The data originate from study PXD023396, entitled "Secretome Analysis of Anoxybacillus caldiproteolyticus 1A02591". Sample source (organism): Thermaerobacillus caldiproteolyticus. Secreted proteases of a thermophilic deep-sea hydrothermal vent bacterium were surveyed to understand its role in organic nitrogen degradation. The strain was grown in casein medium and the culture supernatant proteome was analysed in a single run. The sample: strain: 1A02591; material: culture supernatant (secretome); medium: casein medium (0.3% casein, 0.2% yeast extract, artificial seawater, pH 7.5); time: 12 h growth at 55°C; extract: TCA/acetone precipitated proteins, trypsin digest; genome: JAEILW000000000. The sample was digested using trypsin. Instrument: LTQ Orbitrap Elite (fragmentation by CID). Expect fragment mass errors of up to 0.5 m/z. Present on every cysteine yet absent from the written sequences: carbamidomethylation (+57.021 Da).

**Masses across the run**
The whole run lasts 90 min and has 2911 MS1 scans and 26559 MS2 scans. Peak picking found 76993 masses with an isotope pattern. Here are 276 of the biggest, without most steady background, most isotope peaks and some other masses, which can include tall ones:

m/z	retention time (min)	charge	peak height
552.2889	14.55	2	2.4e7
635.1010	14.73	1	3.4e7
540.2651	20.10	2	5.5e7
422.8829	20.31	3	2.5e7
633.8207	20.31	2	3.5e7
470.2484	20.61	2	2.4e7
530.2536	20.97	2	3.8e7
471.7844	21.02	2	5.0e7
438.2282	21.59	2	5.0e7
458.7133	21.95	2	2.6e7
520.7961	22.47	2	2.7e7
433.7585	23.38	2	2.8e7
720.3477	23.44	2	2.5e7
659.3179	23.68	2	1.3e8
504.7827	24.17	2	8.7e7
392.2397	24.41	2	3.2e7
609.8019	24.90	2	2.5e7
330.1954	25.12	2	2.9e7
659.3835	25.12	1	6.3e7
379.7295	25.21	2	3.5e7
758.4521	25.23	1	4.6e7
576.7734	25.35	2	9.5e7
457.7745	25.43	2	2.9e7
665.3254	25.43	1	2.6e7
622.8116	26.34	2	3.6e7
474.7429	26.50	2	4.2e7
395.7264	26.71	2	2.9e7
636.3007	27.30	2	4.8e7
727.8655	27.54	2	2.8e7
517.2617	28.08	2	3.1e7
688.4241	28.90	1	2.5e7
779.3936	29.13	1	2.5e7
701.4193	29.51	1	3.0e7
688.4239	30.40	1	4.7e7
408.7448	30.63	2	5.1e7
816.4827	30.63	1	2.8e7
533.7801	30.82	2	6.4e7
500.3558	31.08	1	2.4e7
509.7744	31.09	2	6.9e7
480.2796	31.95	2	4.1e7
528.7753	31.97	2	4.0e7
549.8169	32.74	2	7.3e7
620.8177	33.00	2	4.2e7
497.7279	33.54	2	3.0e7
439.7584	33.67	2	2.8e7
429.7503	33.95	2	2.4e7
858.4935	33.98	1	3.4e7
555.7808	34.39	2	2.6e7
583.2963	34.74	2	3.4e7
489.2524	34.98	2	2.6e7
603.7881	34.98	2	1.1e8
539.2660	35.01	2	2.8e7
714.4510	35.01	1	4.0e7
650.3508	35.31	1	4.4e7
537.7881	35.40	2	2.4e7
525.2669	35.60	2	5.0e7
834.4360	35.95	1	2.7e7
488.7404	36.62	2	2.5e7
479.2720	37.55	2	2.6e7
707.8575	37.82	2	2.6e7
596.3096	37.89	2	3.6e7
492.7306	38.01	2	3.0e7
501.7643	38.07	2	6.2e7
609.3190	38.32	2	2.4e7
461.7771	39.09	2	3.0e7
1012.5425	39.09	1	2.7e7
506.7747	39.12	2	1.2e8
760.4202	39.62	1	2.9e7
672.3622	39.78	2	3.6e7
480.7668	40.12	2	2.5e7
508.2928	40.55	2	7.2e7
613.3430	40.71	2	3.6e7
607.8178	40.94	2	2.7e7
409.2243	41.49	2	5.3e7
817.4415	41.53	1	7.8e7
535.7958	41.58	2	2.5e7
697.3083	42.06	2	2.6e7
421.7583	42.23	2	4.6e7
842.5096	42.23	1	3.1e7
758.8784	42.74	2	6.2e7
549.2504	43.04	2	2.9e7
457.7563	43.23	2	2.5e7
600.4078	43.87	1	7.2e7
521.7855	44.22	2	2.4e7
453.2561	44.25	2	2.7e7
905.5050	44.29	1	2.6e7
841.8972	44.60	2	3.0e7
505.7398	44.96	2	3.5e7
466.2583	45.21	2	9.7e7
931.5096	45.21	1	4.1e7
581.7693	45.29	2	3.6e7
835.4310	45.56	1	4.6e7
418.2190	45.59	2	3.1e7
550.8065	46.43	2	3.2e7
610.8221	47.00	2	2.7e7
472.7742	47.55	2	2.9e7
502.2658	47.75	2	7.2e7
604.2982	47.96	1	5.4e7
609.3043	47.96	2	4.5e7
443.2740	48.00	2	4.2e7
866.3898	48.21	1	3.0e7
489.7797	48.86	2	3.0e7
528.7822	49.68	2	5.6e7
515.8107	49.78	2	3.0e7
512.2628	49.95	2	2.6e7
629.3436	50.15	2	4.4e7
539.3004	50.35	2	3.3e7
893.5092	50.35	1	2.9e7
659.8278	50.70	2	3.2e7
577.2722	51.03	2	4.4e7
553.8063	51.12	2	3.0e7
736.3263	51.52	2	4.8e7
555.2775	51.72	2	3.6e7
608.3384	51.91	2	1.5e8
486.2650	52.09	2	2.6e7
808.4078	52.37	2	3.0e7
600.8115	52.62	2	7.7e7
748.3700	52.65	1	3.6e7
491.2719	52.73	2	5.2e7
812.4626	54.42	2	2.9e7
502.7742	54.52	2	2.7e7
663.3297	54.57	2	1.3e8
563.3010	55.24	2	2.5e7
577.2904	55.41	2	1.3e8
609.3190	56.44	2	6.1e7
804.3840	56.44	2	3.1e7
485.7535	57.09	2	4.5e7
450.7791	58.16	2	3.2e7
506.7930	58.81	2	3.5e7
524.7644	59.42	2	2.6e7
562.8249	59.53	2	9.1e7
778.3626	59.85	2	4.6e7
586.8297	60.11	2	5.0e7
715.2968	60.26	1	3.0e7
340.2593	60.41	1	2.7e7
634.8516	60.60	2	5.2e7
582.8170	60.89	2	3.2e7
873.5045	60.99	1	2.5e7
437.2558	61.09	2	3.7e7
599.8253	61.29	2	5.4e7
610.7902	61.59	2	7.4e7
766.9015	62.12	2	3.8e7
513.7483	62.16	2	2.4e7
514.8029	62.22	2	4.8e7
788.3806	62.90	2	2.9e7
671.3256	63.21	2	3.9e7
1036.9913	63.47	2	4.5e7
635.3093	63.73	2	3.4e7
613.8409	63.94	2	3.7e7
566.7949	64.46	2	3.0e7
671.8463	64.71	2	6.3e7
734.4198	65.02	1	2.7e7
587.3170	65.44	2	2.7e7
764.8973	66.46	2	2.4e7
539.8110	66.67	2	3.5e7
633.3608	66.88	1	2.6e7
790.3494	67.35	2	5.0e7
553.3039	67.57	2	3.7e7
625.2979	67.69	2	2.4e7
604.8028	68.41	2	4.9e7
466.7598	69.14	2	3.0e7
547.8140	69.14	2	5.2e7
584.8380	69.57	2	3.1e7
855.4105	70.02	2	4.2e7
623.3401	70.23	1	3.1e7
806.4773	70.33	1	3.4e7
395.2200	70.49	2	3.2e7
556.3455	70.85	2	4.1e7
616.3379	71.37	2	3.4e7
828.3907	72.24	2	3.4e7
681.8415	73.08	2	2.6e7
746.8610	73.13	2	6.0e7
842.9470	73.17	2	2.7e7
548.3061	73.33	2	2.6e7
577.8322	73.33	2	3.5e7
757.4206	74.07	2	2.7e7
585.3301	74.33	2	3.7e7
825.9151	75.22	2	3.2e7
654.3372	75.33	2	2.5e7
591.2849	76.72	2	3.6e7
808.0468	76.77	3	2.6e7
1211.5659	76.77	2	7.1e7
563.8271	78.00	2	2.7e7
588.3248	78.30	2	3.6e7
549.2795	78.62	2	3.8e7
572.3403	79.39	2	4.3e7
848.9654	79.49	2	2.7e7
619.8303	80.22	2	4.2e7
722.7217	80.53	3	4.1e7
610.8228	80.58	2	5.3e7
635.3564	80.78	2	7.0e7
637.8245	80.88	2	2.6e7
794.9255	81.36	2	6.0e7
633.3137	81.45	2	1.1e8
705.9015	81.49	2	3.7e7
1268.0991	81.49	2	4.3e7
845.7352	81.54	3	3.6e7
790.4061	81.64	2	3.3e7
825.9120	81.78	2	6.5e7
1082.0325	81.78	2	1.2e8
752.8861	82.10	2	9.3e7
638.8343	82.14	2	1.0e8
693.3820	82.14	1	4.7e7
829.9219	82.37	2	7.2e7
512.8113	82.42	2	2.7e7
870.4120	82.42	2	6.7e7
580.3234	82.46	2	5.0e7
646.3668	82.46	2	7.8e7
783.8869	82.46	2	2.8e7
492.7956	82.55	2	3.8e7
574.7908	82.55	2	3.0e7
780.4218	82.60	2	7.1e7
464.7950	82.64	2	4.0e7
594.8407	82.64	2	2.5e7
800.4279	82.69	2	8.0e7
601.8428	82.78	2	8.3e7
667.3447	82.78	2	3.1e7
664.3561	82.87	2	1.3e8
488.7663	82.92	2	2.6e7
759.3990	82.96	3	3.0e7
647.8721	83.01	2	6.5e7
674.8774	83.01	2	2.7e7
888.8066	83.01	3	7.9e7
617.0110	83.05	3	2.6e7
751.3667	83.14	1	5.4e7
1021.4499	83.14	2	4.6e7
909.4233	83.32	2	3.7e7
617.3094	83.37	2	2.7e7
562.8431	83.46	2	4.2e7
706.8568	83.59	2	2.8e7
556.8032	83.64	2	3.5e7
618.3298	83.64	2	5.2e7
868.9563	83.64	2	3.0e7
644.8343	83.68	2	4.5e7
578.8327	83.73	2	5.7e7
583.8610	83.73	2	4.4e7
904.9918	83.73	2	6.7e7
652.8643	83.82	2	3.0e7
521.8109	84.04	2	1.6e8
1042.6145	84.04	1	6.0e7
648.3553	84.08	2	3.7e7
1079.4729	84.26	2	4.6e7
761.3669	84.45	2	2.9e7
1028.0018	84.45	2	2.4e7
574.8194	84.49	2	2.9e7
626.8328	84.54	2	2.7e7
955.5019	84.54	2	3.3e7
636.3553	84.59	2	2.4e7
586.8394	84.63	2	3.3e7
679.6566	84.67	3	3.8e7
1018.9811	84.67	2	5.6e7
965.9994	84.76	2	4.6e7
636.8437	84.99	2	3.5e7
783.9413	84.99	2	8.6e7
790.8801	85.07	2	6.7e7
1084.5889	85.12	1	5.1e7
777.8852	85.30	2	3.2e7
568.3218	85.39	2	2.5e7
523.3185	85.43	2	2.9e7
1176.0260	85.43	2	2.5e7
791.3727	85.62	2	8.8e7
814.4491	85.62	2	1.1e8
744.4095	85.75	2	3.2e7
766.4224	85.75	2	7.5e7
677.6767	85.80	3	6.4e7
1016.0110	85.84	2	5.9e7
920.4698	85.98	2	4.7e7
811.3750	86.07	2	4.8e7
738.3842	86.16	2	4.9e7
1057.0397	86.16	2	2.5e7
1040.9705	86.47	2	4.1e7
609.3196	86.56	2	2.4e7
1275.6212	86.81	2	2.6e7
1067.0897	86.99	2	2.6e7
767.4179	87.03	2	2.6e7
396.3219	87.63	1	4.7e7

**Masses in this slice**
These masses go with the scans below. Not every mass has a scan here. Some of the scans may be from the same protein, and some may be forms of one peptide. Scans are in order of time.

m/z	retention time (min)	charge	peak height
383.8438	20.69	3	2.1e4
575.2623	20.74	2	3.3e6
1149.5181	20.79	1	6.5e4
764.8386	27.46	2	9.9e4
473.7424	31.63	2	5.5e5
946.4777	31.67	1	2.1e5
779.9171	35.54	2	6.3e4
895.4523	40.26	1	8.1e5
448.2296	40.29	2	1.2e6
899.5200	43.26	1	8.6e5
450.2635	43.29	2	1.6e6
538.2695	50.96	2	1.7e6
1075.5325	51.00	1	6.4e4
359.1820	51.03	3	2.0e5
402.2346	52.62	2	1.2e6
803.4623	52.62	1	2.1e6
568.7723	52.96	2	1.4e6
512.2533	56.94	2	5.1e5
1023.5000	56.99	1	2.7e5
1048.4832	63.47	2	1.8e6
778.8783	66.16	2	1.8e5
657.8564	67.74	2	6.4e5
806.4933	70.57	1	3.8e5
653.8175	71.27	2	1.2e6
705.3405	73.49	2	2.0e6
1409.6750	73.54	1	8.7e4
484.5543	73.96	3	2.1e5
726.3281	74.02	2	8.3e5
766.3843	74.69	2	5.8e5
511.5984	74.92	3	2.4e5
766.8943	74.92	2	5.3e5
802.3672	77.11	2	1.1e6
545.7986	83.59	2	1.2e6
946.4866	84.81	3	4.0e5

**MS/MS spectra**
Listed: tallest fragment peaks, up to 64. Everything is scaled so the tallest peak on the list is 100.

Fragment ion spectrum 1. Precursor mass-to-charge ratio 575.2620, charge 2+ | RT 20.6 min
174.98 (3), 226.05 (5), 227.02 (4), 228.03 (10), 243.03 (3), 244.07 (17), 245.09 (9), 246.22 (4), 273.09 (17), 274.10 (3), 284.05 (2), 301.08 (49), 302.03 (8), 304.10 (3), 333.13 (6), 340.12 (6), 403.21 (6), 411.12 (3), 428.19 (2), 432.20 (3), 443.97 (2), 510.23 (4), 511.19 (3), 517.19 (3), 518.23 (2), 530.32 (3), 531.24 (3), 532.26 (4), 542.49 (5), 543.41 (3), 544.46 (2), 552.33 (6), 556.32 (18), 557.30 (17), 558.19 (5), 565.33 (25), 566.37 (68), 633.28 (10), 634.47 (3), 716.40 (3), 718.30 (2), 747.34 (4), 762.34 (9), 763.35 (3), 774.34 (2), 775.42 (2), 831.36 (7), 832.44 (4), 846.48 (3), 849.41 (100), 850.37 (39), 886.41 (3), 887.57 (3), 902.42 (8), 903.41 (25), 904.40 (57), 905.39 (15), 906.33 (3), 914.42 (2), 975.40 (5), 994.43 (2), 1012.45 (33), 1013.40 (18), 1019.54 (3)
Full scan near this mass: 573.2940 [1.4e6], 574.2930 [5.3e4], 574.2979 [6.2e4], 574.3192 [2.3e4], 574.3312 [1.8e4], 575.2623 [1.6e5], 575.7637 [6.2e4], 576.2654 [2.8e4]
Fragment ions: y1 at 174.98; y2 at 304.10; y3 at 403.21; y4 at 532.26; y5 at 633.28; y6 at 762.34; y7 at 849.41; y8 at 1012.45; b2 at 301.08; b4 at 517.19; b6 at 747.34; b7 at 846.48; b8 at 975.40; y7-18 at 831.36; y8-18 at 994.43; a2 at 273.09; precursor-18(2+) at 566.37; y5 M+1 at 634.47; y6 M+1 at 763.35; y7 M+1 at 850.37; y8 M+1 at 1013.40
Assignment: HYSETEVER [99%]

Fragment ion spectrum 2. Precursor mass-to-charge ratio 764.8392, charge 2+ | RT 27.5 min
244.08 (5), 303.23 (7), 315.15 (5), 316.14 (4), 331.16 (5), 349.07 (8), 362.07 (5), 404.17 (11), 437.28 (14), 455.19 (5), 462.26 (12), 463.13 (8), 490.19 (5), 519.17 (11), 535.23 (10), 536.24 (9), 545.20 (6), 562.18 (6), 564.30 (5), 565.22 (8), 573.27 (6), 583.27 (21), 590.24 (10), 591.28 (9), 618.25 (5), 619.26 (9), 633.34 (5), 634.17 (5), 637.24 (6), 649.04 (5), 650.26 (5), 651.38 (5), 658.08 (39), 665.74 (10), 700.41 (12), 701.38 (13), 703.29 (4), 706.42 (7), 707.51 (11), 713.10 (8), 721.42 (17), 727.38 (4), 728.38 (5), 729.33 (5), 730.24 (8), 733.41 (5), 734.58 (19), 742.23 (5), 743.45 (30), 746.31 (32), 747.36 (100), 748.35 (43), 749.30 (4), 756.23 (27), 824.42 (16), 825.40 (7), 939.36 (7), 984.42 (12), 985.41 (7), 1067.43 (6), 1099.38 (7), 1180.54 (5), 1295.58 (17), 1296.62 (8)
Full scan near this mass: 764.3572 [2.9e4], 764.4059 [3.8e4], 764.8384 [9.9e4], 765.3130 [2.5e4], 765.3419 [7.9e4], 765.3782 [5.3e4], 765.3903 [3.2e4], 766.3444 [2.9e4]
Fragment ions: y3 at 349.07; y4 at 462.26; y5 at 590.24; y6 at 727.38; y7 at 824.42; y8 at 984.42; y11(2+) at 658.08; y12(2+) at 707.51; b5 at 545.20; b8 at 939.36; b9 at 1067.43; b10 at 1180.54; b11 at 1295.58; y3-18 at 331.16; y5-17 at 573.27; y7 M+1 at 825.40; y8 M+1 at 985.41
Assignment: DVSQDCPHQLDSK [99%]

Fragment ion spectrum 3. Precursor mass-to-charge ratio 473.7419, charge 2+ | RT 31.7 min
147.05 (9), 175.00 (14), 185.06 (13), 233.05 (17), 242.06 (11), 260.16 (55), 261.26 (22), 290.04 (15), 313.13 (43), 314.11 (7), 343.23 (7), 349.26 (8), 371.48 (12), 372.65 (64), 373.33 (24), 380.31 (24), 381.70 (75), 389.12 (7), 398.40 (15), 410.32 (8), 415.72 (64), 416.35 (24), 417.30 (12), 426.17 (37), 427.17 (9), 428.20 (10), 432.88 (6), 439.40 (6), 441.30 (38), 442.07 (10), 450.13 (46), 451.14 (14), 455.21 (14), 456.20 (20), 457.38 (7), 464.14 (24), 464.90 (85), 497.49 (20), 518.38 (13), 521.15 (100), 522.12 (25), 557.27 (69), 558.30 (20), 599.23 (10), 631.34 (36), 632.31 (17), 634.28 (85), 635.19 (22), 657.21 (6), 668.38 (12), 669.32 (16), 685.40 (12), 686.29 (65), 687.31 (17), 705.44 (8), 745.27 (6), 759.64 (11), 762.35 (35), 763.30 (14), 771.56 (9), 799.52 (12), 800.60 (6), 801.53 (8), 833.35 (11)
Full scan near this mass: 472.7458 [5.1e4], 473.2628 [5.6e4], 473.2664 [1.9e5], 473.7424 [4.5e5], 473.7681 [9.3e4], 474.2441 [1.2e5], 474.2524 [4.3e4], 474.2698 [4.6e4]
Fragment ions: y1 at 175.00; y2 at 290.04; y3 at 450.13; y4 at 521.15; y5 at 634.28; y6 at 762.35; y6(2+) at 381.70; y7 at 833.35; b2 at 185.06; b3 at 313.13; b4 at 426.17; b6 at 657.21; y6-17 at 745.27; precursor-18(2+) at 464.90; b4 M+1 at 427.17; y3 M+1 at 451.14; y4 M+1 at 522.12; y5 M+1 at 635.19; y6 M+1 at 763.30
Assignment: LAQIACDR [99%]

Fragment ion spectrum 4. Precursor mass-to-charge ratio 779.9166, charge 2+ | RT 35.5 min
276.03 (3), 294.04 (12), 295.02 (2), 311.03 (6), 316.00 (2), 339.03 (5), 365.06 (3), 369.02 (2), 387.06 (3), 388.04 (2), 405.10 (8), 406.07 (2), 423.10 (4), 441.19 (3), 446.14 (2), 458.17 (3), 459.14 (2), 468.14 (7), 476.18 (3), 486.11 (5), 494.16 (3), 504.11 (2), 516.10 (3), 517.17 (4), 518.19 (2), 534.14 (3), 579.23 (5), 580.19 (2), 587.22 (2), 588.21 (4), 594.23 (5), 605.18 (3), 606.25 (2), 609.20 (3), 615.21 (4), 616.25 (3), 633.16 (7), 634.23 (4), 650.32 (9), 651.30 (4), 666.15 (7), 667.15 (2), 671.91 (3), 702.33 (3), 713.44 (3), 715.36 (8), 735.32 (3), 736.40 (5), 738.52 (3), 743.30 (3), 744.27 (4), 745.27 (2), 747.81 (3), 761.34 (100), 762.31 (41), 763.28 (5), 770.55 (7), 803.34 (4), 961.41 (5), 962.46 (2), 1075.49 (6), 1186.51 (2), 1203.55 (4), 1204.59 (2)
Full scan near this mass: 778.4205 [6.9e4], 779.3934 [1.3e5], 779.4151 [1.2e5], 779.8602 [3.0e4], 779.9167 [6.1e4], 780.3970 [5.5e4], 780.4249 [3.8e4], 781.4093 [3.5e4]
Fragment ions: y2 at 276.03; y4 at 446.14; y5 at 517.17; y7 at 702.33; y8 at 803.34; y10 at 961.41; y11 at 1075.49; y12 at 1203.55; y12-17 at 1186.51; b6-18 at 579.23; y10 M+1 at 962.46; y12 M+1 at 1204.59
Assignment: VVGVQNGTTGQAAVEK picked at isotope +1 [90%]

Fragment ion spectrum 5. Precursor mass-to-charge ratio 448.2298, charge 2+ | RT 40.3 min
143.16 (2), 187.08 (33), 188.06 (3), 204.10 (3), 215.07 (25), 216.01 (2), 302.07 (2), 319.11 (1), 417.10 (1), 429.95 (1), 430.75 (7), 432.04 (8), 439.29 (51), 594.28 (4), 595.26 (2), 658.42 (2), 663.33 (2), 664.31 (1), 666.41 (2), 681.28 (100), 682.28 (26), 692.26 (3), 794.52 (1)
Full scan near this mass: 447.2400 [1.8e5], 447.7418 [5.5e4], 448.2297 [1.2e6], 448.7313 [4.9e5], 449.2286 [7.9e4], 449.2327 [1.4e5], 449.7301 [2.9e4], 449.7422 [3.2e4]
Fragment ions: y2 at 204.10; y3 at 319.11; y5 at 594.28; y6 at 681.28; b2 at 215.07; b6 at 692.26; a2 at 187.08; precursor-18(2+) at 439.29; y5 M+1 at 595.26; y6 M+1 at 682.28
Assignment: TLSFQDGK [99%]

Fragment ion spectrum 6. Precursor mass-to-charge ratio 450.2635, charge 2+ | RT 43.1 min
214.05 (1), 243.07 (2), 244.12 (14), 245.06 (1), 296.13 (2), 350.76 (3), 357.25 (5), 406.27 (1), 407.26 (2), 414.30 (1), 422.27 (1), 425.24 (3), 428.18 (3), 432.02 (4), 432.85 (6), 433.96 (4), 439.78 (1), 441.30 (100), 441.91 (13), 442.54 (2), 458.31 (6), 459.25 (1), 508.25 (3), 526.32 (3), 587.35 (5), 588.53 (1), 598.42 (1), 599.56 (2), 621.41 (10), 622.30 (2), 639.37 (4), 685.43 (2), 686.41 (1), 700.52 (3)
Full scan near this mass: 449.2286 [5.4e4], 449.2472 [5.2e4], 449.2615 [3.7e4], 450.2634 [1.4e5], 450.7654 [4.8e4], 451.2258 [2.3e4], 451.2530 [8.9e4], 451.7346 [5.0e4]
Fragment ions: y2 at 244.12; y3 at 357.25; y4 at 458.31; y5 at 587.35; y6 at 700.52; y6(2+) at 350.76; b3-17 at 296.13; b4-17 at 425.24; b5-17 at 526.32; b6-17 at 639.37; precursor-18(2+) at 441.30; y4 M+1 at 459.25; y5 M+1 at 588.53
Assignment: QALETIPK [99%]

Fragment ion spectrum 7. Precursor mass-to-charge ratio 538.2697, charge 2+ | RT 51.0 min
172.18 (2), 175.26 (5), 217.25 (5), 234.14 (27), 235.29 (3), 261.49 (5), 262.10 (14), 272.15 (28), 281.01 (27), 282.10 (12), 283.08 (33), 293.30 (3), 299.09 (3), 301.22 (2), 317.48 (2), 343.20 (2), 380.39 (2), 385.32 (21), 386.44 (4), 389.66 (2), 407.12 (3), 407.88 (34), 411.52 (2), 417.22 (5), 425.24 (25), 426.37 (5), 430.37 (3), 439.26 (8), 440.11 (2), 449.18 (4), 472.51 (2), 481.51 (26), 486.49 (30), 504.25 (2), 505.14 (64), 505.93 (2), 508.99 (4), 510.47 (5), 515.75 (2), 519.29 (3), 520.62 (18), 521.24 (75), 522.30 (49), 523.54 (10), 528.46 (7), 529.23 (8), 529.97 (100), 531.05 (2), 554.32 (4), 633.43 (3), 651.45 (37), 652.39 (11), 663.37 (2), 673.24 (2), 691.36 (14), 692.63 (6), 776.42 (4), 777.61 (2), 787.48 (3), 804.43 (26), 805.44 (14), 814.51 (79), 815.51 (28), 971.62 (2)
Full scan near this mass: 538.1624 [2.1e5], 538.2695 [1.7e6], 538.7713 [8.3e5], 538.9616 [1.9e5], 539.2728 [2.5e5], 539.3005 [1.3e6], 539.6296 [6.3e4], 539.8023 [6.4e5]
Fragment ions: y1 at 175.26; y2 at 272.15; y3 at 385.32; y5 at 651.45; y6 at 814.51; y6(2+) at 407.88; y7(2+) at 481.51; b2 at 262.10; b3 at 425.24; b4 at 554.32; b5 at 691.36; b6 at 804.43; y5-18 at 633.43; b5-18 at 673.24; b6-17 at 787.48; a2 at 234.14; a5 at 663.37; a6 at 776.42; y3 M+1 at 386.44; b3 M+1 at 426.37; y5 M+1 at 652.39; b6 M+1 at 805.44; y6 M+1 at 815.51
Assignment: NFYEHLPR [99%]

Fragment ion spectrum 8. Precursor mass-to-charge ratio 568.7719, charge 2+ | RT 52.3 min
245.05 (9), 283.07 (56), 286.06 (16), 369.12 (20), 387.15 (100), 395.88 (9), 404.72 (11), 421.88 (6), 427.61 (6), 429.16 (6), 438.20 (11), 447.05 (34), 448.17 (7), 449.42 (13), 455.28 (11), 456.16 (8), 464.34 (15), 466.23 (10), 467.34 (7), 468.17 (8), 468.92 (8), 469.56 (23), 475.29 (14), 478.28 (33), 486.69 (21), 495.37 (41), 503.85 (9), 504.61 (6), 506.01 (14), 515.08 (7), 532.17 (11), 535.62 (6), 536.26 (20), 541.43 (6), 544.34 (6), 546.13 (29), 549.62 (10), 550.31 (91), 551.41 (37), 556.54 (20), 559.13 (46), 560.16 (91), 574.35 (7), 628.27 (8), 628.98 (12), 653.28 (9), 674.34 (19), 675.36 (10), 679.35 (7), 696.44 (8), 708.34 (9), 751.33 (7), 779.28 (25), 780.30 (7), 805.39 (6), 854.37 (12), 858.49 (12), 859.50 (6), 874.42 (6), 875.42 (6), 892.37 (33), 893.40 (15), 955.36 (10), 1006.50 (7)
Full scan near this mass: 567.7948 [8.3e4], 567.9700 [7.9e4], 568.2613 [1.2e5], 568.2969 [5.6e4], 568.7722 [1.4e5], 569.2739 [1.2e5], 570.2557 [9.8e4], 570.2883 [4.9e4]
Fragment ions: y2 at 283.07; y6 at 708.34; y7 at 779.28; y8 at 892.37; y8(2+) at 447.05; y9(2+) at 495.37; b2 at 245.05; b4 at 429.16; b6 at 653.28; b8 at 854.37; b9 at 955.36; b9(2+) at 478.28; y4-18 at 466.23; y8-18 at 874.42; precursor-18(2+) at 560.16; y7 M+1 at 780.30; y8 M+1 at 893.40
Assignment: FPIASHSNTY [99%]

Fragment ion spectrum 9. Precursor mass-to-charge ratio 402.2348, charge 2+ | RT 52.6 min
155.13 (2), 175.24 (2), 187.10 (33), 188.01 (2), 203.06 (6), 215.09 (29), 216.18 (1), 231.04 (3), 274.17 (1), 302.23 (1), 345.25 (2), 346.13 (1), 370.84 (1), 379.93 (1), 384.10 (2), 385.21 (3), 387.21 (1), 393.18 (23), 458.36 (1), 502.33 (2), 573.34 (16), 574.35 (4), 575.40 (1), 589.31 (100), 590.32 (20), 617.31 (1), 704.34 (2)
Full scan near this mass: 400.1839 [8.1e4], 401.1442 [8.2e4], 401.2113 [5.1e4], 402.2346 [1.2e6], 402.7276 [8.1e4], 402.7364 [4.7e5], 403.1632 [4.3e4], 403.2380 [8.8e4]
Fragment ions: y5 at 589.31; b2 at 215.09; a2 at 187.10; precursor-18(2+) at 393.18; y5 M+1 at 590.32
Assignment: TISDVLR [95%]

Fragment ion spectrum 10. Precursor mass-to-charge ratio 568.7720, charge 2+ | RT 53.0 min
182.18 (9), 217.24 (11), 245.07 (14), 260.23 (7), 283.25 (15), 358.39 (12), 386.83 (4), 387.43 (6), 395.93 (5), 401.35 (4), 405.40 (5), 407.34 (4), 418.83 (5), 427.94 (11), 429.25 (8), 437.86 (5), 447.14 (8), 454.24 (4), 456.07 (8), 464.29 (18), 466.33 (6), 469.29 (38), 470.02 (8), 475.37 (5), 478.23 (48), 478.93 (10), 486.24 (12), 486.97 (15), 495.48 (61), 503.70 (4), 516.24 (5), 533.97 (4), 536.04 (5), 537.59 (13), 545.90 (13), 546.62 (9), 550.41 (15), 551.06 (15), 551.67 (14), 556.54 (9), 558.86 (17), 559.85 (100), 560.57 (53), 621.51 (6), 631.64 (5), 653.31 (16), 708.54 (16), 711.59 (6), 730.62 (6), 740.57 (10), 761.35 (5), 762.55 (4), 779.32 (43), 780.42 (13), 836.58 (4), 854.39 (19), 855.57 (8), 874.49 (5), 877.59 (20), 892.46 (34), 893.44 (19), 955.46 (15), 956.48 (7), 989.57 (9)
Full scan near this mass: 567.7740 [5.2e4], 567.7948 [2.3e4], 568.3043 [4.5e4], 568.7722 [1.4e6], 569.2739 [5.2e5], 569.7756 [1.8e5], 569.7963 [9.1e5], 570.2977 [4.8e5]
Same precursor as scan 8. Shared peaks include that scan's b6, b8, b9, b9(2+), y2, y7, y8 and y9(2+).
Fragment ions: y1 at 182.18; y2 at 283.25; y7 at 779.32; y8 at 892.46; y9 at 989.57; y9(2+) at 495.48; b2 at 245.07; b4 at 429.25; b5 at 516.24; b6 at 653.31; b8 at 854.39; b8(2+) at 427.94; b9 at 955.46; b9(2+) at 478.23; y7-18 at 761.35; y8-18 at 874.49; a2 at 217.24; a4 at 401.35; precursor-18(2+) at 559.85; precursor-17(2+) at 560.57; y7 M+1 at 780.42; b8 M+1 at 855.57; y8 M+1 at 893.44; b9 M+1 at 956.48
Assignment: FPIASHSNTY [99%]

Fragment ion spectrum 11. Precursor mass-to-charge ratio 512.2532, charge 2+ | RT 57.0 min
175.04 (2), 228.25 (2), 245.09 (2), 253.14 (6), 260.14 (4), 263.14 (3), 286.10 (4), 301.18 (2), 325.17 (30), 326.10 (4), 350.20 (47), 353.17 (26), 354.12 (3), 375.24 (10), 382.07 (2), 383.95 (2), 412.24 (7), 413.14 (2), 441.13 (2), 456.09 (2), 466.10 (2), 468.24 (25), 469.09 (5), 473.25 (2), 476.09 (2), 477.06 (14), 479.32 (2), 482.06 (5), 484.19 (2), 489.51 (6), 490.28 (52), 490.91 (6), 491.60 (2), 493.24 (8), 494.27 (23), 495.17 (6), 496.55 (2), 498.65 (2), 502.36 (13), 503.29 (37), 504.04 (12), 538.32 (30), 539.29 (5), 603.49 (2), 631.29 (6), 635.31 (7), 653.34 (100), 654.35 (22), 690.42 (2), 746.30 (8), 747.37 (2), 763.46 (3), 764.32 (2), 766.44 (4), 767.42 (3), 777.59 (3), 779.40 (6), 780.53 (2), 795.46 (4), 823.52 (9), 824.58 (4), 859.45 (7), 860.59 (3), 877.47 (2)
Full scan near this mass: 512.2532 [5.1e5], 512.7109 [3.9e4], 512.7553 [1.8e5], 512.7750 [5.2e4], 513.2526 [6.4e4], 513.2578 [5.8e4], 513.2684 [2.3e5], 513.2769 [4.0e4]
Fragment ions: y2 at 260.14; y3 at 375.24; y4 at 538.32; y5 at 653.34; y6 at 766.44; y7 at 823.52; y7(2+) at 412.24; y5-18 at 635.31; b4-18 at 353.17; b5-18 at 468.24; b6-18 at 631.29; b7-18 at 746.30; b8-18 at 859.45; precursor-18(2+) at 503.29; b4-18 M+1 at 354.12; b5-18 M+1 at 469.09; y4 M+1 at 539.29; y5 M+1 at 654.35; b7-18 M+1 at 747.37; y7 M+1 at 824.58; b8-18 M+1 at 860.59
Assignment: EAGLDYDLK [99%]

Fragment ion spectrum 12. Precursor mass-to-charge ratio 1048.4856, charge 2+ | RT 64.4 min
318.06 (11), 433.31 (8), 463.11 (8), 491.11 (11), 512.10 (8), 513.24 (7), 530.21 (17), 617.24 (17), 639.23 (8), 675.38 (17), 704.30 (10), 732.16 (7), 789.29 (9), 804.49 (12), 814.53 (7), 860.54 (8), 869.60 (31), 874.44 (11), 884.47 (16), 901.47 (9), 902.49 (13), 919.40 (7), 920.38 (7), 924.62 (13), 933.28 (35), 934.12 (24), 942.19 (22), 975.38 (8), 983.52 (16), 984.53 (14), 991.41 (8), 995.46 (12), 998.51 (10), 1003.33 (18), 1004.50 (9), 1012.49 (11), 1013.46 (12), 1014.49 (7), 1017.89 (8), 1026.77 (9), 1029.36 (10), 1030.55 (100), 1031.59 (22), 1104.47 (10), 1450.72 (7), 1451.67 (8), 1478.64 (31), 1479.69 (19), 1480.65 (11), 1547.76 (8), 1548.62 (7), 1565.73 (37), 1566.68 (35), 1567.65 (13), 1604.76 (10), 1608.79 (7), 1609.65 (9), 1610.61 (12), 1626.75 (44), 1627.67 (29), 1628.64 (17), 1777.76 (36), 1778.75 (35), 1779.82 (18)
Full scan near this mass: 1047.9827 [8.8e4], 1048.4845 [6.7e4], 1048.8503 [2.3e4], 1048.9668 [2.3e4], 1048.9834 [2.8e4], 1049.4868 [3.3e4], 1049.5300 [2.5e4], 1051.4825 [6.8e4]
Fragment ions: no ion series assigned
Assignment: none found

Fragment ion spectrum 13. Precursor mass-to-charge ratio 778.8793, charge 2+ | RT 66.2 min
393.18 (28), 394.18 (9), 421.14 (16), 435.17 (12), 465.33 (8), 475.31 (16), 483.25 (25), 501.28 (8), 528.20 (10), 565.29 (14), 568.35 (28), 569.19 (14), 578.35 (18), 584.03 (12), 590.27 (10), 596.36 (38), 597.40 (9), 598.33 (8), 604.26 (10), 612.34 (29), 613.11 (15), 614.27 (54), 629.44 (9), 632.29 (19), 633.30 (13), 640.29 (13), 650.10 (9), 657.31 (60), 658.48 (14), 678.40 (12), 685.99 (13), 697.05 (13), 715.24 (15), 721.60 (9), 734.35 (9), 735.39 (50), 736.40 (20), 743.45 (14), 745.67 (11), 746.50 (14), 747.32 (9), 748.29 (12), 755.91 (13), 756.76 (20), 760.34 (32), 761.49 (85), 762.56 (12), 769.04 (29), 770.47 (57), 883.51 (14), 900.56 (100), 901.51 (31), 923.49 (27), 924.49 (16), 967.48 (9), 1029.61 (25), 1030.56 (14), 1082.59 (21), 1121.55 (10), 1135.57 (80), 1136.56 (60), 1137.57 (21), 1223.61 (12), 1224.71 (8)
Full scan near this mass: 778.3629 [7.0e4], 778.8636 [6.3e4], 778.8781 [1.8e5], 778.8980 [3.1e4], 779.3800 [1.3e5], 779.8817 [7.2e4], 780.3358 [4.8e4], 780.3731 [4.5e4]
Fragment ions: y4 at 475.31; y8 at 900.56; y9 at 1029.61; y10(2+) at 584.03; y11 at 1223.61; y11(2+) at 612.34; y12(2+) at 685.99; b4 at 528.20; b5 at 657.31; b8 at 967.48; b9 at 1082.59; y8-17 at 883.51; a5 at 629.44; b5 M+1 at 658.48; y8 M+1 at 901.51; y9 M+1 at 1030.56; y11 M+1 at 1224.71
Assignment: WFGHEPNVDNLTK [99%]

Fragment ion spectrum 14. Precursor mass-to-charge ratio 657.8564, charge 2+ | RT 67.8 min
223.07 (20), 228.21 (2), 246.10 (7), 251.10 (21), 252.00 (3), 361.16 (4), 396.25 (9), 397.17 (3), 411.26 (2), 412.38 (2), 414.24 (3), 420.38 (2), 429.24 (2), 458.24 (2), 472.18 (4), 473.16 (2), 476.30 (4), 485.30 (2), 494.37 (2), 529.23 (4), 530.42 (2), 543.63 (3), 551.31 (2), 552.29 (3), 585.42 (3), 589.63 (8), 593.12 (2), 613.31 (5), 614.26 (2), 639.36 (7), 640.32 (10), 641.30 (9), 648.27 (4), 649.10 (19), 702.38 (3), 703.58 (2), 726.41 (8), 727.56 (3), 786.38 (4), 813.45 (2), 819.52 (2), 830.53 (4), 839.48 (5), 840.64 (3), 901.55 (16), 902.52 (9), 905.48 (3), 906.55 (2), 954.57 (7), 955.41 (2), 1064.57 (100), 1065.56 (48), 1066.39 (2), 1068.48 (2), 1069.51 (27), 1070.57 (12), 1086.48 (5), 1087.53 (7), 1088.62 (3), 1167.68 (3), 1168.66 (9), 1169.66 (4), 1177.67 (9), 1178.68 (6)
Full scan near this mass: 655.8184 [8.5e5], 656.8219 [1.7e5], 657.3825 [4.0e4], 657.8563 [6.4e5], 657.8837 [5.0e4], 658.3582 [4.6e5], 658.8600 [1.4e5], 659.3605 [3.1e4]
Fragment ions: y2 at 246.10; y3 at 361.16; y4 at 476.30; y6 at 702.38; y7 at 830.53; y8 at 901.55; y9 at 1064.57; y10 at 1177.67; b2 at 251.10; b3 at 414.24; b4 at 485.30; b5 at 613.31; b6 at 726.41; b7 at 839.48; b8 at 954.57; b9 at 1069.51; b10 at 1168.66; y2-18 at 228.21; y4-18 at 458.24; y7-17 at 813.45; b3-18 at 396.25; a2 at 223.07; precursor-18(2+) at 649.10; b5 M+1 at 614.26; b6 M+1 at 727.56; b7 M+1 at 840.64; y8 M+1 at 902.52; b8 M+1 at 955.41; y9 M+1 at 1065.56; b9 M+1 at 1070.57; b10 M+1 at 1169.66; y10 M+1 at 1178.68
Assignment: HIYAQIIDDVK [99%]

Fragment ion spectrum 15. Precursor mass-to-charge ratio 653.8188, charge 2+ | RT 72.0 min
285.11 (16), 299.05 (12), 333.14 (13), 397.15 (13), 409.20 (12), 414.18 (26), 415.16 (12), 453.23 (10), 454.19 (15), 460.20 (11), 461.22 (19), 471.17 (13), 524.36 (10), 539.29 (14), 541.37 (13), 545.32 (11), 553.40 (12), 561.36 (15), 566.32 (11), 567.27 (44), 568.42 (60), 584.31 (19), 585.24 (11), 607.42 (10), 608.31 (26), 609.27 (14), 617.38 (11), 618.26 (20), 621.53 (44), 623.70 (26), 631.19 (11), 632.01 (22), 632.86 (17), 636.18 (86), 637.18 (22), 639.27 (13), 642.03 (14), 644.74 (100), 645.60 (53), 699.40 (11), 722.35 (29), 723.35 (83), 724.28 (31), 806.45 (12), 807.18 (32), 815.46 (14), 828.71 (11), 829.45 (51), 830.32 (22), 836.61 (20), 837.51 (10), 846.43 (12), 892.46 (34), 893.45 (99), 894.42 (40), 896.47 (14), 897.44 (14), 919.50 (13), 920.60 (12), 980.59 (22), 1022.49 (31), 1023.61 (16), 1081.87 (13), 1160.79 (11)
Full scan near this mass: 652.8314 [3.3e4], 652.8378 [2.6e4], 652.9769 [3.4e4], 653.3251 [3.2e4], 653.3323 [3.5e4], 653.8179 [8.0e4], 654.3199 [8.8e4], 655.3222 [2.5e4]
Fragment ions: no ion series assigned
Assignment: not identified

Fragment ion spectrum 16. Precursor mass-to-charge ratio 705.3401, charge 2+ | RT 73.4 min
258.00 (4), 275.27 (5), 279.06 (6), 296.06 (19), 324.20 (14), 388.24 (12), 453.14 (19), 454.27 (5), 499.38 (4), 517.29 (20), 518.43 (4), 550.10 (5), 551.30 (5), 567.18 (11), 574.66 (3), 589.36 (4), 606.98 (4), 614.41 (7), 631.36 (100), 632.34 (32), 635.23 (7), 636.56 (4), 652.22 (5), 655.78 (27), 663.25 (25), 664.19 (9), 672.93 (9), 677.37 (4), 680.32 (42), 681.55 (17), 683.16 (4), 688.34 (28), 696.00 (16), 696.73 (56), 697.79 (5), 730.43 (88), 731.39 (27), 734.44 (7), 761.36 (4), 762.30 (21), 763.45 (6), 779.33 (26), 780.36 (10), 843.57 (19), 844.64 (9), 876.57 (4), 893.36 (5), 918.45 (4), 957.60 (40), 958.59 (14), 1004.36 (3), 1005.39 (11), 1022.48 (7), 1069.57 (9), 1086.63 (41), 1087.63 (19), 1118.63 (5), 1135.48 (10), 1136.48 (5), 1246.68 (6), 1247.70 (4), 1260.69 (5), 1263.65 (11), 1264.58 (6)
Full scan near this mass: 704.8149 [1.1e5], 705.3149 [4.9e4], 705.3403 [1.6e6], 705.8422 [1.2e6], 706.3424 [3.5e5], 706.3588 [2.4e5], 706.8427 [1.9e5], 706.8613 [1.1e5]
Fragment ions: y2 at 275.27; y3 at 388.24; y4 at 517.29; y5 at 631.36; y6 at 730.43; y7 at 843.57; y8 at 957.60; y9 at 1086.63; b2 at 324.20; b3 at 453.14; b4 at 567.18; b5 at 680.32; b6 at 779.33; b7 at 893.36; b8 at 1022.48; b9 at 1135.48; b10 at 1263.65; y4-18 at 499.38; y5-17 at 614.41; y9-17 at 1069.57; b4-17 at 550.10; b5-17 at 663.25; b6-18 at 761.36; b6-17 at 762.30; b8-18 at 1004.36; b8-17 at 1005.39; b9-17 at 1118.63; b10-17 at 1246.68; a2 at 296.06; precursor-18(2+) at 696.73; b3 M+1 at 454.27; y4 M+1 at 518.43; y5 M+1 at 632.34; b5-17 M+1 at 664.19; y6 M+1 at 731.39; b6-17 M+1 at 763.45; b6 M+1 at 780.36; y7 M+1 at 844.64; y8 M+1 at 958.59; y9 M+1 at 1087.63; b9 M+1 at 1136.48; b10-17 M+1 at 1247.70; b10 M+1 at 1264.58
Assignment: CYENLVNELQK [99%]

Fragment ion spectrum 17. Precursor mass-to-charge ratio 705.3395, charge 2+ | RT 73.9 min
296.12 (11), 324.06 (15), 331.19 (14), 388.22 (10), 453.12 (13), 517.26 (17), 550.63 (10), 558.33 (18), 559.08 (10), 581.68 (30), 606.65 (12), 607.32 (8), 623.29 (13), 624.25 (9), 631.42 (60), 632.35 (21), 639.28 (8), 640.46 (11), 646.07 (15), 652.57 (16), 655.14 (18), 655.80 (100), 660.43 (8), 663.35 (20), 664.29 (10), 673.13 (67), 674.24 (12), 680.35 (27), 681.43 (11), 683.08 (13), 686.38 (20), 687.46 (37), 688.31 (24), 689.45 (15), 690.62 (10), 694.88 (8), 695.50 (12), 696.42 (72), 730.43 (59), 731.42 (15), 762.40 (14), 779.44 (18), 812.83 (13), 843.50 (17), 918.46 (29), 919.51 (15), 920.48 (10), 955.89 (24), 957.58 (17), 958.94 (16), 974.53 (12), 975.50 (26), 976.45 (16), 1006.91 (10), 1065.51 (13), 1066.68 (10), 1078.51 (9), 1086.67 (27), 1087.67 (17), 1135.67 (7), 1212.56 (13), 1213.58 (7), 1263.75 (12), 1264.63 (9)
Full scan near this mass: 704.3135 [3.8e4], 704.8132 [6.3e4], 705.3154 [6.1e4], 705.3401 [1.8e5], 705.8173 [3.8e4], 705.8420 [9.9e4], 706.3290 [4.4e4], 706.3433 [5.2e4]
Same precursor as scan 16. Shared peaks include that scan's b10, y3, y4, y5, y6, y7, y8 and y9.
Fragment ions: y3 at 388.22; y4 at 517.26; y5 at 631.42; y6 at 730.43; y7 at 843.50; y8 at 957.58; y9 at 1086.67; b2 at 324.06; b3 at 453.12; b5 at 680.35; b6 at 779.44; b9 at 1135.67; b10 at 1263.75; b5-17 at 663.35; b6-17 at 762.40; a2 at 296.12; precursor-18(2+) at 696.42; y5 M+1 at 632.35; b5-17 M+1 at 664.29; b5 M+1 at 681.43; y6 M+1 at 731.42; y9 M+1 at 1087.67; b10 M+1 at 1264.63
Assignment: CYENLVNELQK [99%]

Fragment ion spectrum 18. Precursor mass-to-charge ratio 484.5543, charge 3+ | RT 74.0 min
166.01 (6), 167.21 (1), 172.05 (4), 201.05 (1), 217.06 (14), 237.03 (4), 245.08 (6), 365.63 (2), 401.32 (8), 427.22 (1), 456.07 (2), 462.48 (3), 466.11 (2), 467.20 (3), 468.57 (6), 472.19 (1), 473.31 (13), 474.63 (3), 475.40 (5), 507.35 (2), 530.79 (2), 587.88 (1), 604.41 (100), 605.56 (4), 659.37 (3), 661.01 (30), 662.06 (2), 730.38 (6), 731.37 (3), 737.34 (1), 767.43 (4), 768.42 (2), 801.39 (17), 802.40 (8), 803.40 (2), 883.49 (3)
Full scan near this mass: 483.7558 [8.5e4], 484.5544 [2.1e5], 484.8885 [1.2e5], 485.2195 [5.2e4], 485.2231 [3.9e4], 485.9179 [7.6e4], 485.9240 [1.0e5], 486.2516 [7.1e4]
Fragment ions: y4 at 462.48; y6 at 737.34; y8(2+) at 473.31; y9(2+) at 530.79; y10(2+) at 604.41; y11(2+) at 661.01; b2 at 245.08; b4 at 507.35; a2 at 217.06
Assignment: MIFDAHCDALMK [99%]

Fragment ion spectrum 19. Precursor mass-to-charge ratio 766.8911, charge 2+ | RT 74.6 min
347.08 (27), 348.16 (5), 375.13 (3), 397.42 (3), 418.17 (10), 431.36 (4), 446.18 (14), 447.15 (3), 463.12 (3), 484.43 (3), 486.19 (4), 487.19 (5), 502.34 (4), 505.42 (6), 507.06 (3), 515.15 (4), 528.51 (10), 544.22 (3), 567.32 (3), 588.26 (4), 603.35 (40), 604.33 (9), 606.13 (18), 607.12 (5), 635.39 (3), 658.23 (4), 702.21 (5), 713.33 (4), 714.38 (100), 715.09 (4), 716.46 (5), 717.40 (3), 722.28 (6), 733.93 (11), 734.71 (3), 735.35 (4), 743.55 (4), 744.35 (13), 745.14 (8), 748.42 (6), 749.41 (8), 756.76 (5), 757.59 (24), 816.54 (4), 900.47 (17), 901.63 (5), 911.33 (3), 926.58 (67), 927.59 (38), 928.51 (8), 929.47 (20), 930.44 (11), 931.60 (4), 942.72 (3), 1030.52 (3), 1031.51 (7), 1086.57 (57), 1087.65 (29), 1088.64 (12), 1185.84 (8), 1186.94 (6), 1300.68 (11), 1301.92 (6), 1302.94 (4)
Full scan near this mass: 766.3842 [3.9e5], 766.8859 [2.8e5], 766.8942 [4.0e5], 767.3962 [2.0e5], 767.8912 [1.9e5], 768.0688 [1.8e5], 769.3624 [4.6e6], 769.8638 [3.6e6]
Fragment ions: y4 at 431.36; y5 at 502.34; y6 at 603.35; y7 at 716.46; y9 at 926.58; y10 at 1086.57; y12 at 1300.68; b3 at 347.08; b4 at 446.18; b5 at 606.13; b8 at 929.47; b9 at 1030.52; b5-18 at 588.26; b8-18 at 911.33; a4 at 418.17; precursor-18(2+) at 757.59; b4 M+1 at 447.15; y6 M+1 at 604.33; b5 M+1 at 607.12; y7 M+1 at 717.40; y9 M+1 at 927.59; b8 M+1 at 930.44; y10 M+1 at 1087.65
Assignment: CADVCPLITANVAK picked at isotope +1 [90%]

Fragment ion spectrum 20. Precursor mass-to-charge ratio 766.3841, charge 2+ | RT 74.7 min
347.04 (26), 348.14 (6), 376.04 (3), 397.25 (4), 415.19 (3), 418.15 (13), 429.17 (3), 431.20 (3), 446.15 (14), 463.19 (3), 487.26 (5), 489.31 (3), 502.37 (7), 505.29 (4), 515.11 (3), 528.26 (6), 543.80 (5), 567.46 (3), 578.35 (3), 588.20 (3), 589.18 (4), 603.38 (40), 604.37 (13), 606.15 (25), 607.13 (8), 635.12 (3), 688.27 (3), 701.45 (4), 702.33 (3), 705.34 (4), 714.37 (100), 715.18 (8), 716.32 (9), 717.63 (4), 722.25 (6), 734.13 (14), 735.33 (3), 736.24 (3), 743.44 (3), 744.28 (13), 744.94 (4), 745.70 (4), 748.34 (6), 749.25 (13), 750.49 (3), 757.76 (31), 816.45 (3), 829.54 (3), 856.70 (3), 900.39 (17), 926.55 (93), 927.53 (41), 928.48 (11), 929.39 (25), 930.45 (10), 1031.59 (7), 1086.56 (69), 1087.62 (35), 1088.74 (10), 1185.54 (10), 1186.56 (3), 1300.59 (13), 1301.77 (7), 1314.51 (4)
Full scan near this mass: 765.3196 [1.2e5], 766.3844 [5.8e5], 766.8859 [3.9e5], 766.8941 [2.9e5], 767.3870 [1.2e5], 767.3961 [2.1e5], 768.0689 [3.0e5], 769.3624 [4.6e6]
Fragment ions: y4 at 431.20; y5 at 502.37; y6 at 603.38; y7 at 716.32; y8 at 829.54; y8(2+) at 415.19; y9 at 926.55; y10 at 1086.56; y10(2+) at 543.80; y11 at 1185.54; y12 at 1300.59; b3 at 347.04; b4 at 446.15; b5 at 606.15; b7 at 816.45; b8 at 929.39; b12 at 1314.51; b5-18 at 588.20; b5-17 at 589.18; a4 at 418.15; precursor-18(2+) at 757.76; y6 M+1 at 604.37; b5 M+1 at 607.13; y9 M+1 at 927.53; b8 M+1 at 930.45; y10 M+1 at 1087.62; y11 M+1 at 1186.56; y12 M+1 at 1301.77
Assignment: CADVCPLITANVAK [99%]

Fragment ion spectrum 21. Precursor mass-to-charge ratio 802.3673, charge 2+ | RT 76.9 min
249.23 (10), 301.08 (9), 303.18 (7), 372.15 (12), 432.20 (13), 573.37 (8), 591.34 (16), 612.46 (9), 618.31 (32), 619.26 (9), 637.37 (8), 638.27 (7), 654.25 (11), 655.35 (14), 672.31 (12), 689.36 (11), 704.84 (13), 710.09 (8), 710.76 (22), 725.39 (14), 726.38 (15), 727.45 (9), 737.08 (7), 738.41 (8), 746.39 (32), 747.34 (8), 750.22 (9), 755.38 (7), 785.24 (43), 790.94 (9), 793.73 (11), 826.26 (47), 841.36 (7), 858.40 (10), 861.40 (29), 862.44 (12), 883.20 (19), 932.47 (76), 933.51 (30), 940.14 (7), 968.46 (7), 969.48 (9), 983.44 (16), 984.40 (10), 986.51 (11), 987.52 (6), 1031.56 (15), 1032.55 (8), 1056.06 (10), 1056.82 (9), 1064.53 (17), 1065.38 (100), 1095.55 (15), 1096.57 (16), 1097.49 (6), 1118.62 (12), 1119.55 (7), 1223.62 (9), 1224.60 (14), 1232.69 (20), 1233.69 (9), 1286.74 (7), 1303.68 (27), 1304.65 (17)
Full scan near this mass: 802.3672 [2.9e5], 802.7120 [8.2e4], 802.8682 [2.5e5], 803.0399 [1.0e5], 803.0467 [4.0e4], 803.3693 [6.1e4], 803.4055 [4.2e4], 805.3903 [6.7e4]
Fragment ions: y2 at 303.18; y3 at 432.20; y4 at 618.31; y5 at 689.36; y6 at 746.39; y7 at 861.40; y8 at 932.47; y9 at 1031.56; y10 at 1118.62; y11 at 1232.69; y12 at 1303.68; b2 at 301.08; b3 at 372.15; b5 at 573.37; b6 at 672.31; b8 at 858.40; b10 at 986.51; y12-17 at 1286.74; b6-18 at 654.25; b6-17 at 655.35; b7-18 at 725.39; b7-17 at 726.38; b8-17 at 841.36; b10-18 at 968.46; b10-17 at 969.48; y4 M+1 at 619.26; b7-17 M+1 at 727.45; y6 M+1 at 747.34; y7 M+1 at 862.44; y8 M+1 at 933.51; b10 M+1 at 987.52; y9 M+1 at 1032.55; y10 M+1 at 1119.55; y11 M+1 at 1233.69; y12 M+1 at 1304.65
Assignment: NWANSVADGAWEQR [99%]

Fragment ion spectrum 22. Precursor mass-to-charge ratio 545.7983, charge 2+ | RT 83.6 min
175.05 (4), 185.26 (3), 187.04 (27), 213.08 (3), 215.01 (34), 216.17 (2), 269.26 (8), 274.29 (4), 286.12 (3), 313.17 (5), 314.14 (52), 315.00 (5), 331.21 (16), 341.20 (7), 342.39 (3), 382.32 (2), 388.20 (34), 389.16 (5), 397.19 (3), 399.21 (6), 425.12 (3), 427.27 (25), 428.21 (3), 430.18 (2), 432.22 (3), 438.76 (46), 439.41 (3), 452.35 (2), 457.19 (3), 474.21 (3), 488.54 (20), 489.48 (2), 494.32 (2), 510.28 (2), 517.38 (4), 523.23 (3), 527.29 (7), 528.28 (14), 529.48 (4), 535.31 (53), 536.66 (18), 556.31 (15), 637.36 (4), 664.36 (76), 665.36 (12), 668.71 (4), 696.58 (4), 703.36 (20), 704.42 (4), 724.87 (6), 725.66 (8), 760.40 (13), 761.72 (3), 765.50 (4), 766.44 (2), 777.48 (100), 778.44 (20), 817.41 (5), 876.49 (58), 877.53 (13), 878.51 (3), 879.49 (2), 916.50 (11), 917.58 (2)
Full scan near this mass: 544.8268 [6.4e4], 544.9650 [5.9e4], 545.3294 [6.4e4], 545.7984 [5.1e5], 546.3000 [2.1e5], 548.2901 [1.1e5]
Fragment ions: y1 at 175.05; y2 at 274.29; y3 at 331.21; y4 at 388.20; y5 at 535.31; y6 at 664.36; y7 at 777.48; y8 at 876.49; y8(2+) at 438.76; y9(2+) at 488.54; b2 at 215.01; b3 at 314.14; b4 at 427.27; b5 at 556.31; b6 at 703.36; b7 at 760.40; b8 at 817.41; b9 at 916.50; y3-18 at 313.17; a2 at 187.04; a3 at 286.12; a4 at 399.21; a5 at 528.28; precursor-18(2+) at 536.66; y4 M+1 at 389.16; b4 M+1 at 428.21; y6 M+1 at 665.36; b6 M+1 at 704.42; y7 M+1 at 778.44; y8 M+1 at 877.53; b9 M+1 at 917.58
Assignment: DVVLEFGGVR [99%]

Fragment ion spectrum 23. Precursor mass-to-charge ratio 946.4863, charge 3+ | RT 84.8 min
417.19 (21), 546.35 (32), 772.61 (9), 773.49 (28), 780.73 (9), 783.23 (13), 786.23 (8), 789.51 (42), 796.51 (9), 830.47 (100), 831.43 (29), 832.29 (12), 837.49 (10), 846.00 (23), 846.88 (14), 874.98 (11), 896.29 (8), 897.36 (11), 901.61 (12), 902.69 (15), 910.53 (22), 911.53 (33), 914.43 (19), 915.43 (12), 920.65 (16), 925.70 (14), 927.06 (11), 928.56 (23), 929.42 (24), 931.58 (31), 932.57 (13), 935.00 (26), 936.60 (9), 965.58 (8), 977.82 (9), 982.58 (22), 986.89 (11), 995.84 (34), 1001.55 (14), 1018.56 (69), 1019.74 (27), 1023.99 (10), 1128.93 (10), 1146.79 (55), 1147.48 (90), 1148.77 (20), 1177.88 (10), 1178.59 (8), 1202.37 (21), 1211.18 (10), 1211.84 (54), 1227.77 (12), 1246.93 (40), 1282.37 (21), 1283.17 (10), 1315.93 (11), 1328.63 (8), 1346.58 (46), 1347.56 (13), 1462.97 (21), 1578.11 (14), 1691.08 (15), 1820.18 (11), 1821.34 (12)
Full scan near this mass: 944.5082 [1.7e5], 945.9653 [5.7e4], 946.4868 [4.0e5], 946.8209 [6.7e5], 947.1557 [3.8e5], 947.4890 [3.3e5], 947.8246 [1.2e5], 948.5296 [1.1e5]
Fragment ions: y4 at 417.19; y5 at 546.35; y7 at 773.49; y9 at 931.58; y10 at 1018.56; y11 at 1147.48; y22(2+) at 1177.88; b15(2+) at 789.51; b16(2+) at 846.00; b17(2+) at 910.53; b22(2+) at 1146.79; b23(2+) at 1211.18; b24(2+) at 1246.93; b25(2+) at 1282.37; b26(2+) at 1346.58; y10-17 at 1001.55; b17-18(2+) at 901.61; b23-18(2+) at 1202.37; y8 or b9 at 830.47; y9 M+1 at 932.57; y10 M+1 at 1019.74
Assignment: AVTIVSASTLDKEFDLESTGNIEAAQK [99%]

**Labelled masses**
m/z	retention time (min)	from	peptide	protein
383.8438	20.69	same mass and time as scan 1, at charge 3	HYSETEVER	Membrane dipeptidase (A0A7V9Z9Q7)
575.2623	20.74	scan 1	HYSETEVER	Membrane dipeptidase (A0A7V9Z9Q7)
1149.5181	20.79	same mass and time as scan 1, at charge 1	HYSETEVER	Membrane dipeptidase (A0A7V9Z9Q7)
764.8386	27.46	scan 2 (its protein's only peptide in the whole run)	DVSQDCPHQLDSK	Putative thiazole-containing bacteriocin maturation protein (A0A7V9Z866) (rests on one peptide)
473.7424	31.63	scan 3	LAQIACDR	4-hydroxy-4-methyl-2-oxoglutarate aldolase (A0A7V9Z8B6)
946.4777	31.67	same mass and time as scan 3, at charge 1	LAQIACDR	4-hydroxy-4-methyl-2-oxoglutarate aldolase (A0A7V9Z8B6)
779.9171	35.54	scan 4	VVGVQNGTTGQAAVEK picked at isotope +1	Polar amino acid transport system substrate-binding protein (A0A7W0BZS0)
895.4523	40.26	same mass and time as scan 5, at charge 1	TLSFQDGK	Membrane dipeptidase (A0A7V9Z9Q7)
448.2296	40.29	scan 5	TLSFQDGK	Membrane dipeptidase (A0A7V9Z9Q7)
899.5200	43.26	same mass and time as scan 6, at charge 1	QALETIPK	4-hydroxy-4-methyl-2-oxoglutarate aldolase (A0A7V9Z8B6)
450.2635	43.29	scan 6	QALETIPK	4-hydroxy-4-methyl-2-oxoglutarate aldolase (A0A7V9Z8B6)
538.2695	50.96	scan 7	NFYEHLPR	Membrane dipeptidase (A0A7V9Z9Q7)
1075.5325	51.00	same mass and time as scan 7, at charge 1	NFYEHLPR	Membrane dipeptidase (A0A7V9Z9Q7)
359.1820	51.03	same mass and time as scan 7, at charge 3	NFYEHLPR	Membrane dipeptidase (A0A7V9Z9Q7)
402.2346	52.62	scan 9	TISDVLR	Membrane dipeptidase (A0A7V9Z9Q7)
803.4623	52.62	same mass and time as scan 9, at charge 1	TISDVLR	Membrane dipeptidase (A0A7V9Z9Q7)
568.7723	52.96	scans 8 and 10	FPIASHSNTY	Membrane dipeptidase (A0A7V9Z9Q7)
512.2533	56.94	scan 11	EAGLDYDLK	Polar amino acid transport system substrate-binding protein (A0A7W0BZS0)
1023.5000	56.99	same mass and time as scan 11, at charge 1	EAGLDYDLK	Polar amino acid transport system substrate-binding protein (A0A7W0BZS0)
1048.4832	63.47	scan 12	unknown	-
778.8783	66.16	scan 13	WFGHEPNVDNLTK	Polar amino acid transport system substrate-binding protein (A0A7W0BZS0)
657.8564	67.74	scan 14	HIYAQIIDDVK	rplR
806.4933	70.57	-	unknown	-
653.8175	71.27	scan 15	unknown	-
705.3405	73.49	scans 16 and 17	CYENLVNELQK	Membrane dipeptidase (A0A7V9Z9Q7)
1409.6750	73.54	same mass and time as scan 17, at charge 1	CYENLVNELQK	Membrane dipeptidase (A0A7V9Z9Q7)
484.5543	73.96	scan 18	MIFDAHCDALMK	Membrane dipeptidase (A0A7V9Z9Q7)
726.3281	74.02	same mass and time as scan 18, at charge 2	MIFDAHCDALMK	Membrane dipeptidase (A0A7V9Z9Q7)
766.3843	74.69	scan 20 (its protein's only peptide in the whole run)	CADVCPLITANVAK	Protein SCO1/2 (A0A7W0C0N2) (rests on one peptide)
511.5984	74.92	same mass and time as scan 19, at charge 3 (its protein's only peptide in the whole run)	CADVCPLITANVAK picked at isotope +1	Protein SCO1/2 (A0A7W0C0N2) (rests on one peptide)
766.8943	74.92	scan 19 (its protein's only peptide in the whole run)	CADVCPLITANVAK picked at isotope +1	Protein SCO1/2 (A0A7W0C0N2) (rests on one peptide)
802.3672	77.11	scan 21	NWANSVADGAWEQR	Membrane dipeptidase (A0A7V9Z9Q7)
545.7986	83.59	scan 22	DVVLEFGGVR	4-hydroxy-4-methyl-2-oxoglutarate aldolase (A0A7V9Z8B6)
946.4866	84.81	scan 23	AVTIVSASTLDKEFDLESTGNIEAAQK	rplR

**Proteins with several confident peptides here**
- Scans 1, 5, 7, 8, 9, 10, 16, 17, 18 and 21: 8 peptides of Membrane dipeptidase (HNR31_003388, A0A7V9Z9Q7, Thermaerobacillus caldiproteolyticus). These scans cover residues 1-12, 18-25, 131-144, 185-194, 235-241, 276-295 and 300-307 of its 307 residues.
- Scans 3, 6 and 22: 3 peptides of 4-hydroxy-4-methyl-2-oxoglutarate aldolase (HNR31_002716, A0A7V9Z8B6, Thermaerobacillus caldiproteolyticus). These scans cover residues 66-73, 94-101 and 144-153 of its 178 residues.
- Scans 4, 11 and 13: 3 peptides of Polar amino acid transport system substrate-binding protein (HNR31_001174, A0A7W0BZS0, Thermaerobacillus caldiproteolyticus). These scans cover residues 71-79, 144-159 and 256-268 of its 270 residues.
- Scans 14 and 23: 2 peptides of Large ribosomal subunit protein uL18 (rplR, A0A7V9Z9X2, Thermaerobacillus caldiproteolyticus). These scans cover residues 39-76 of its 120 residues.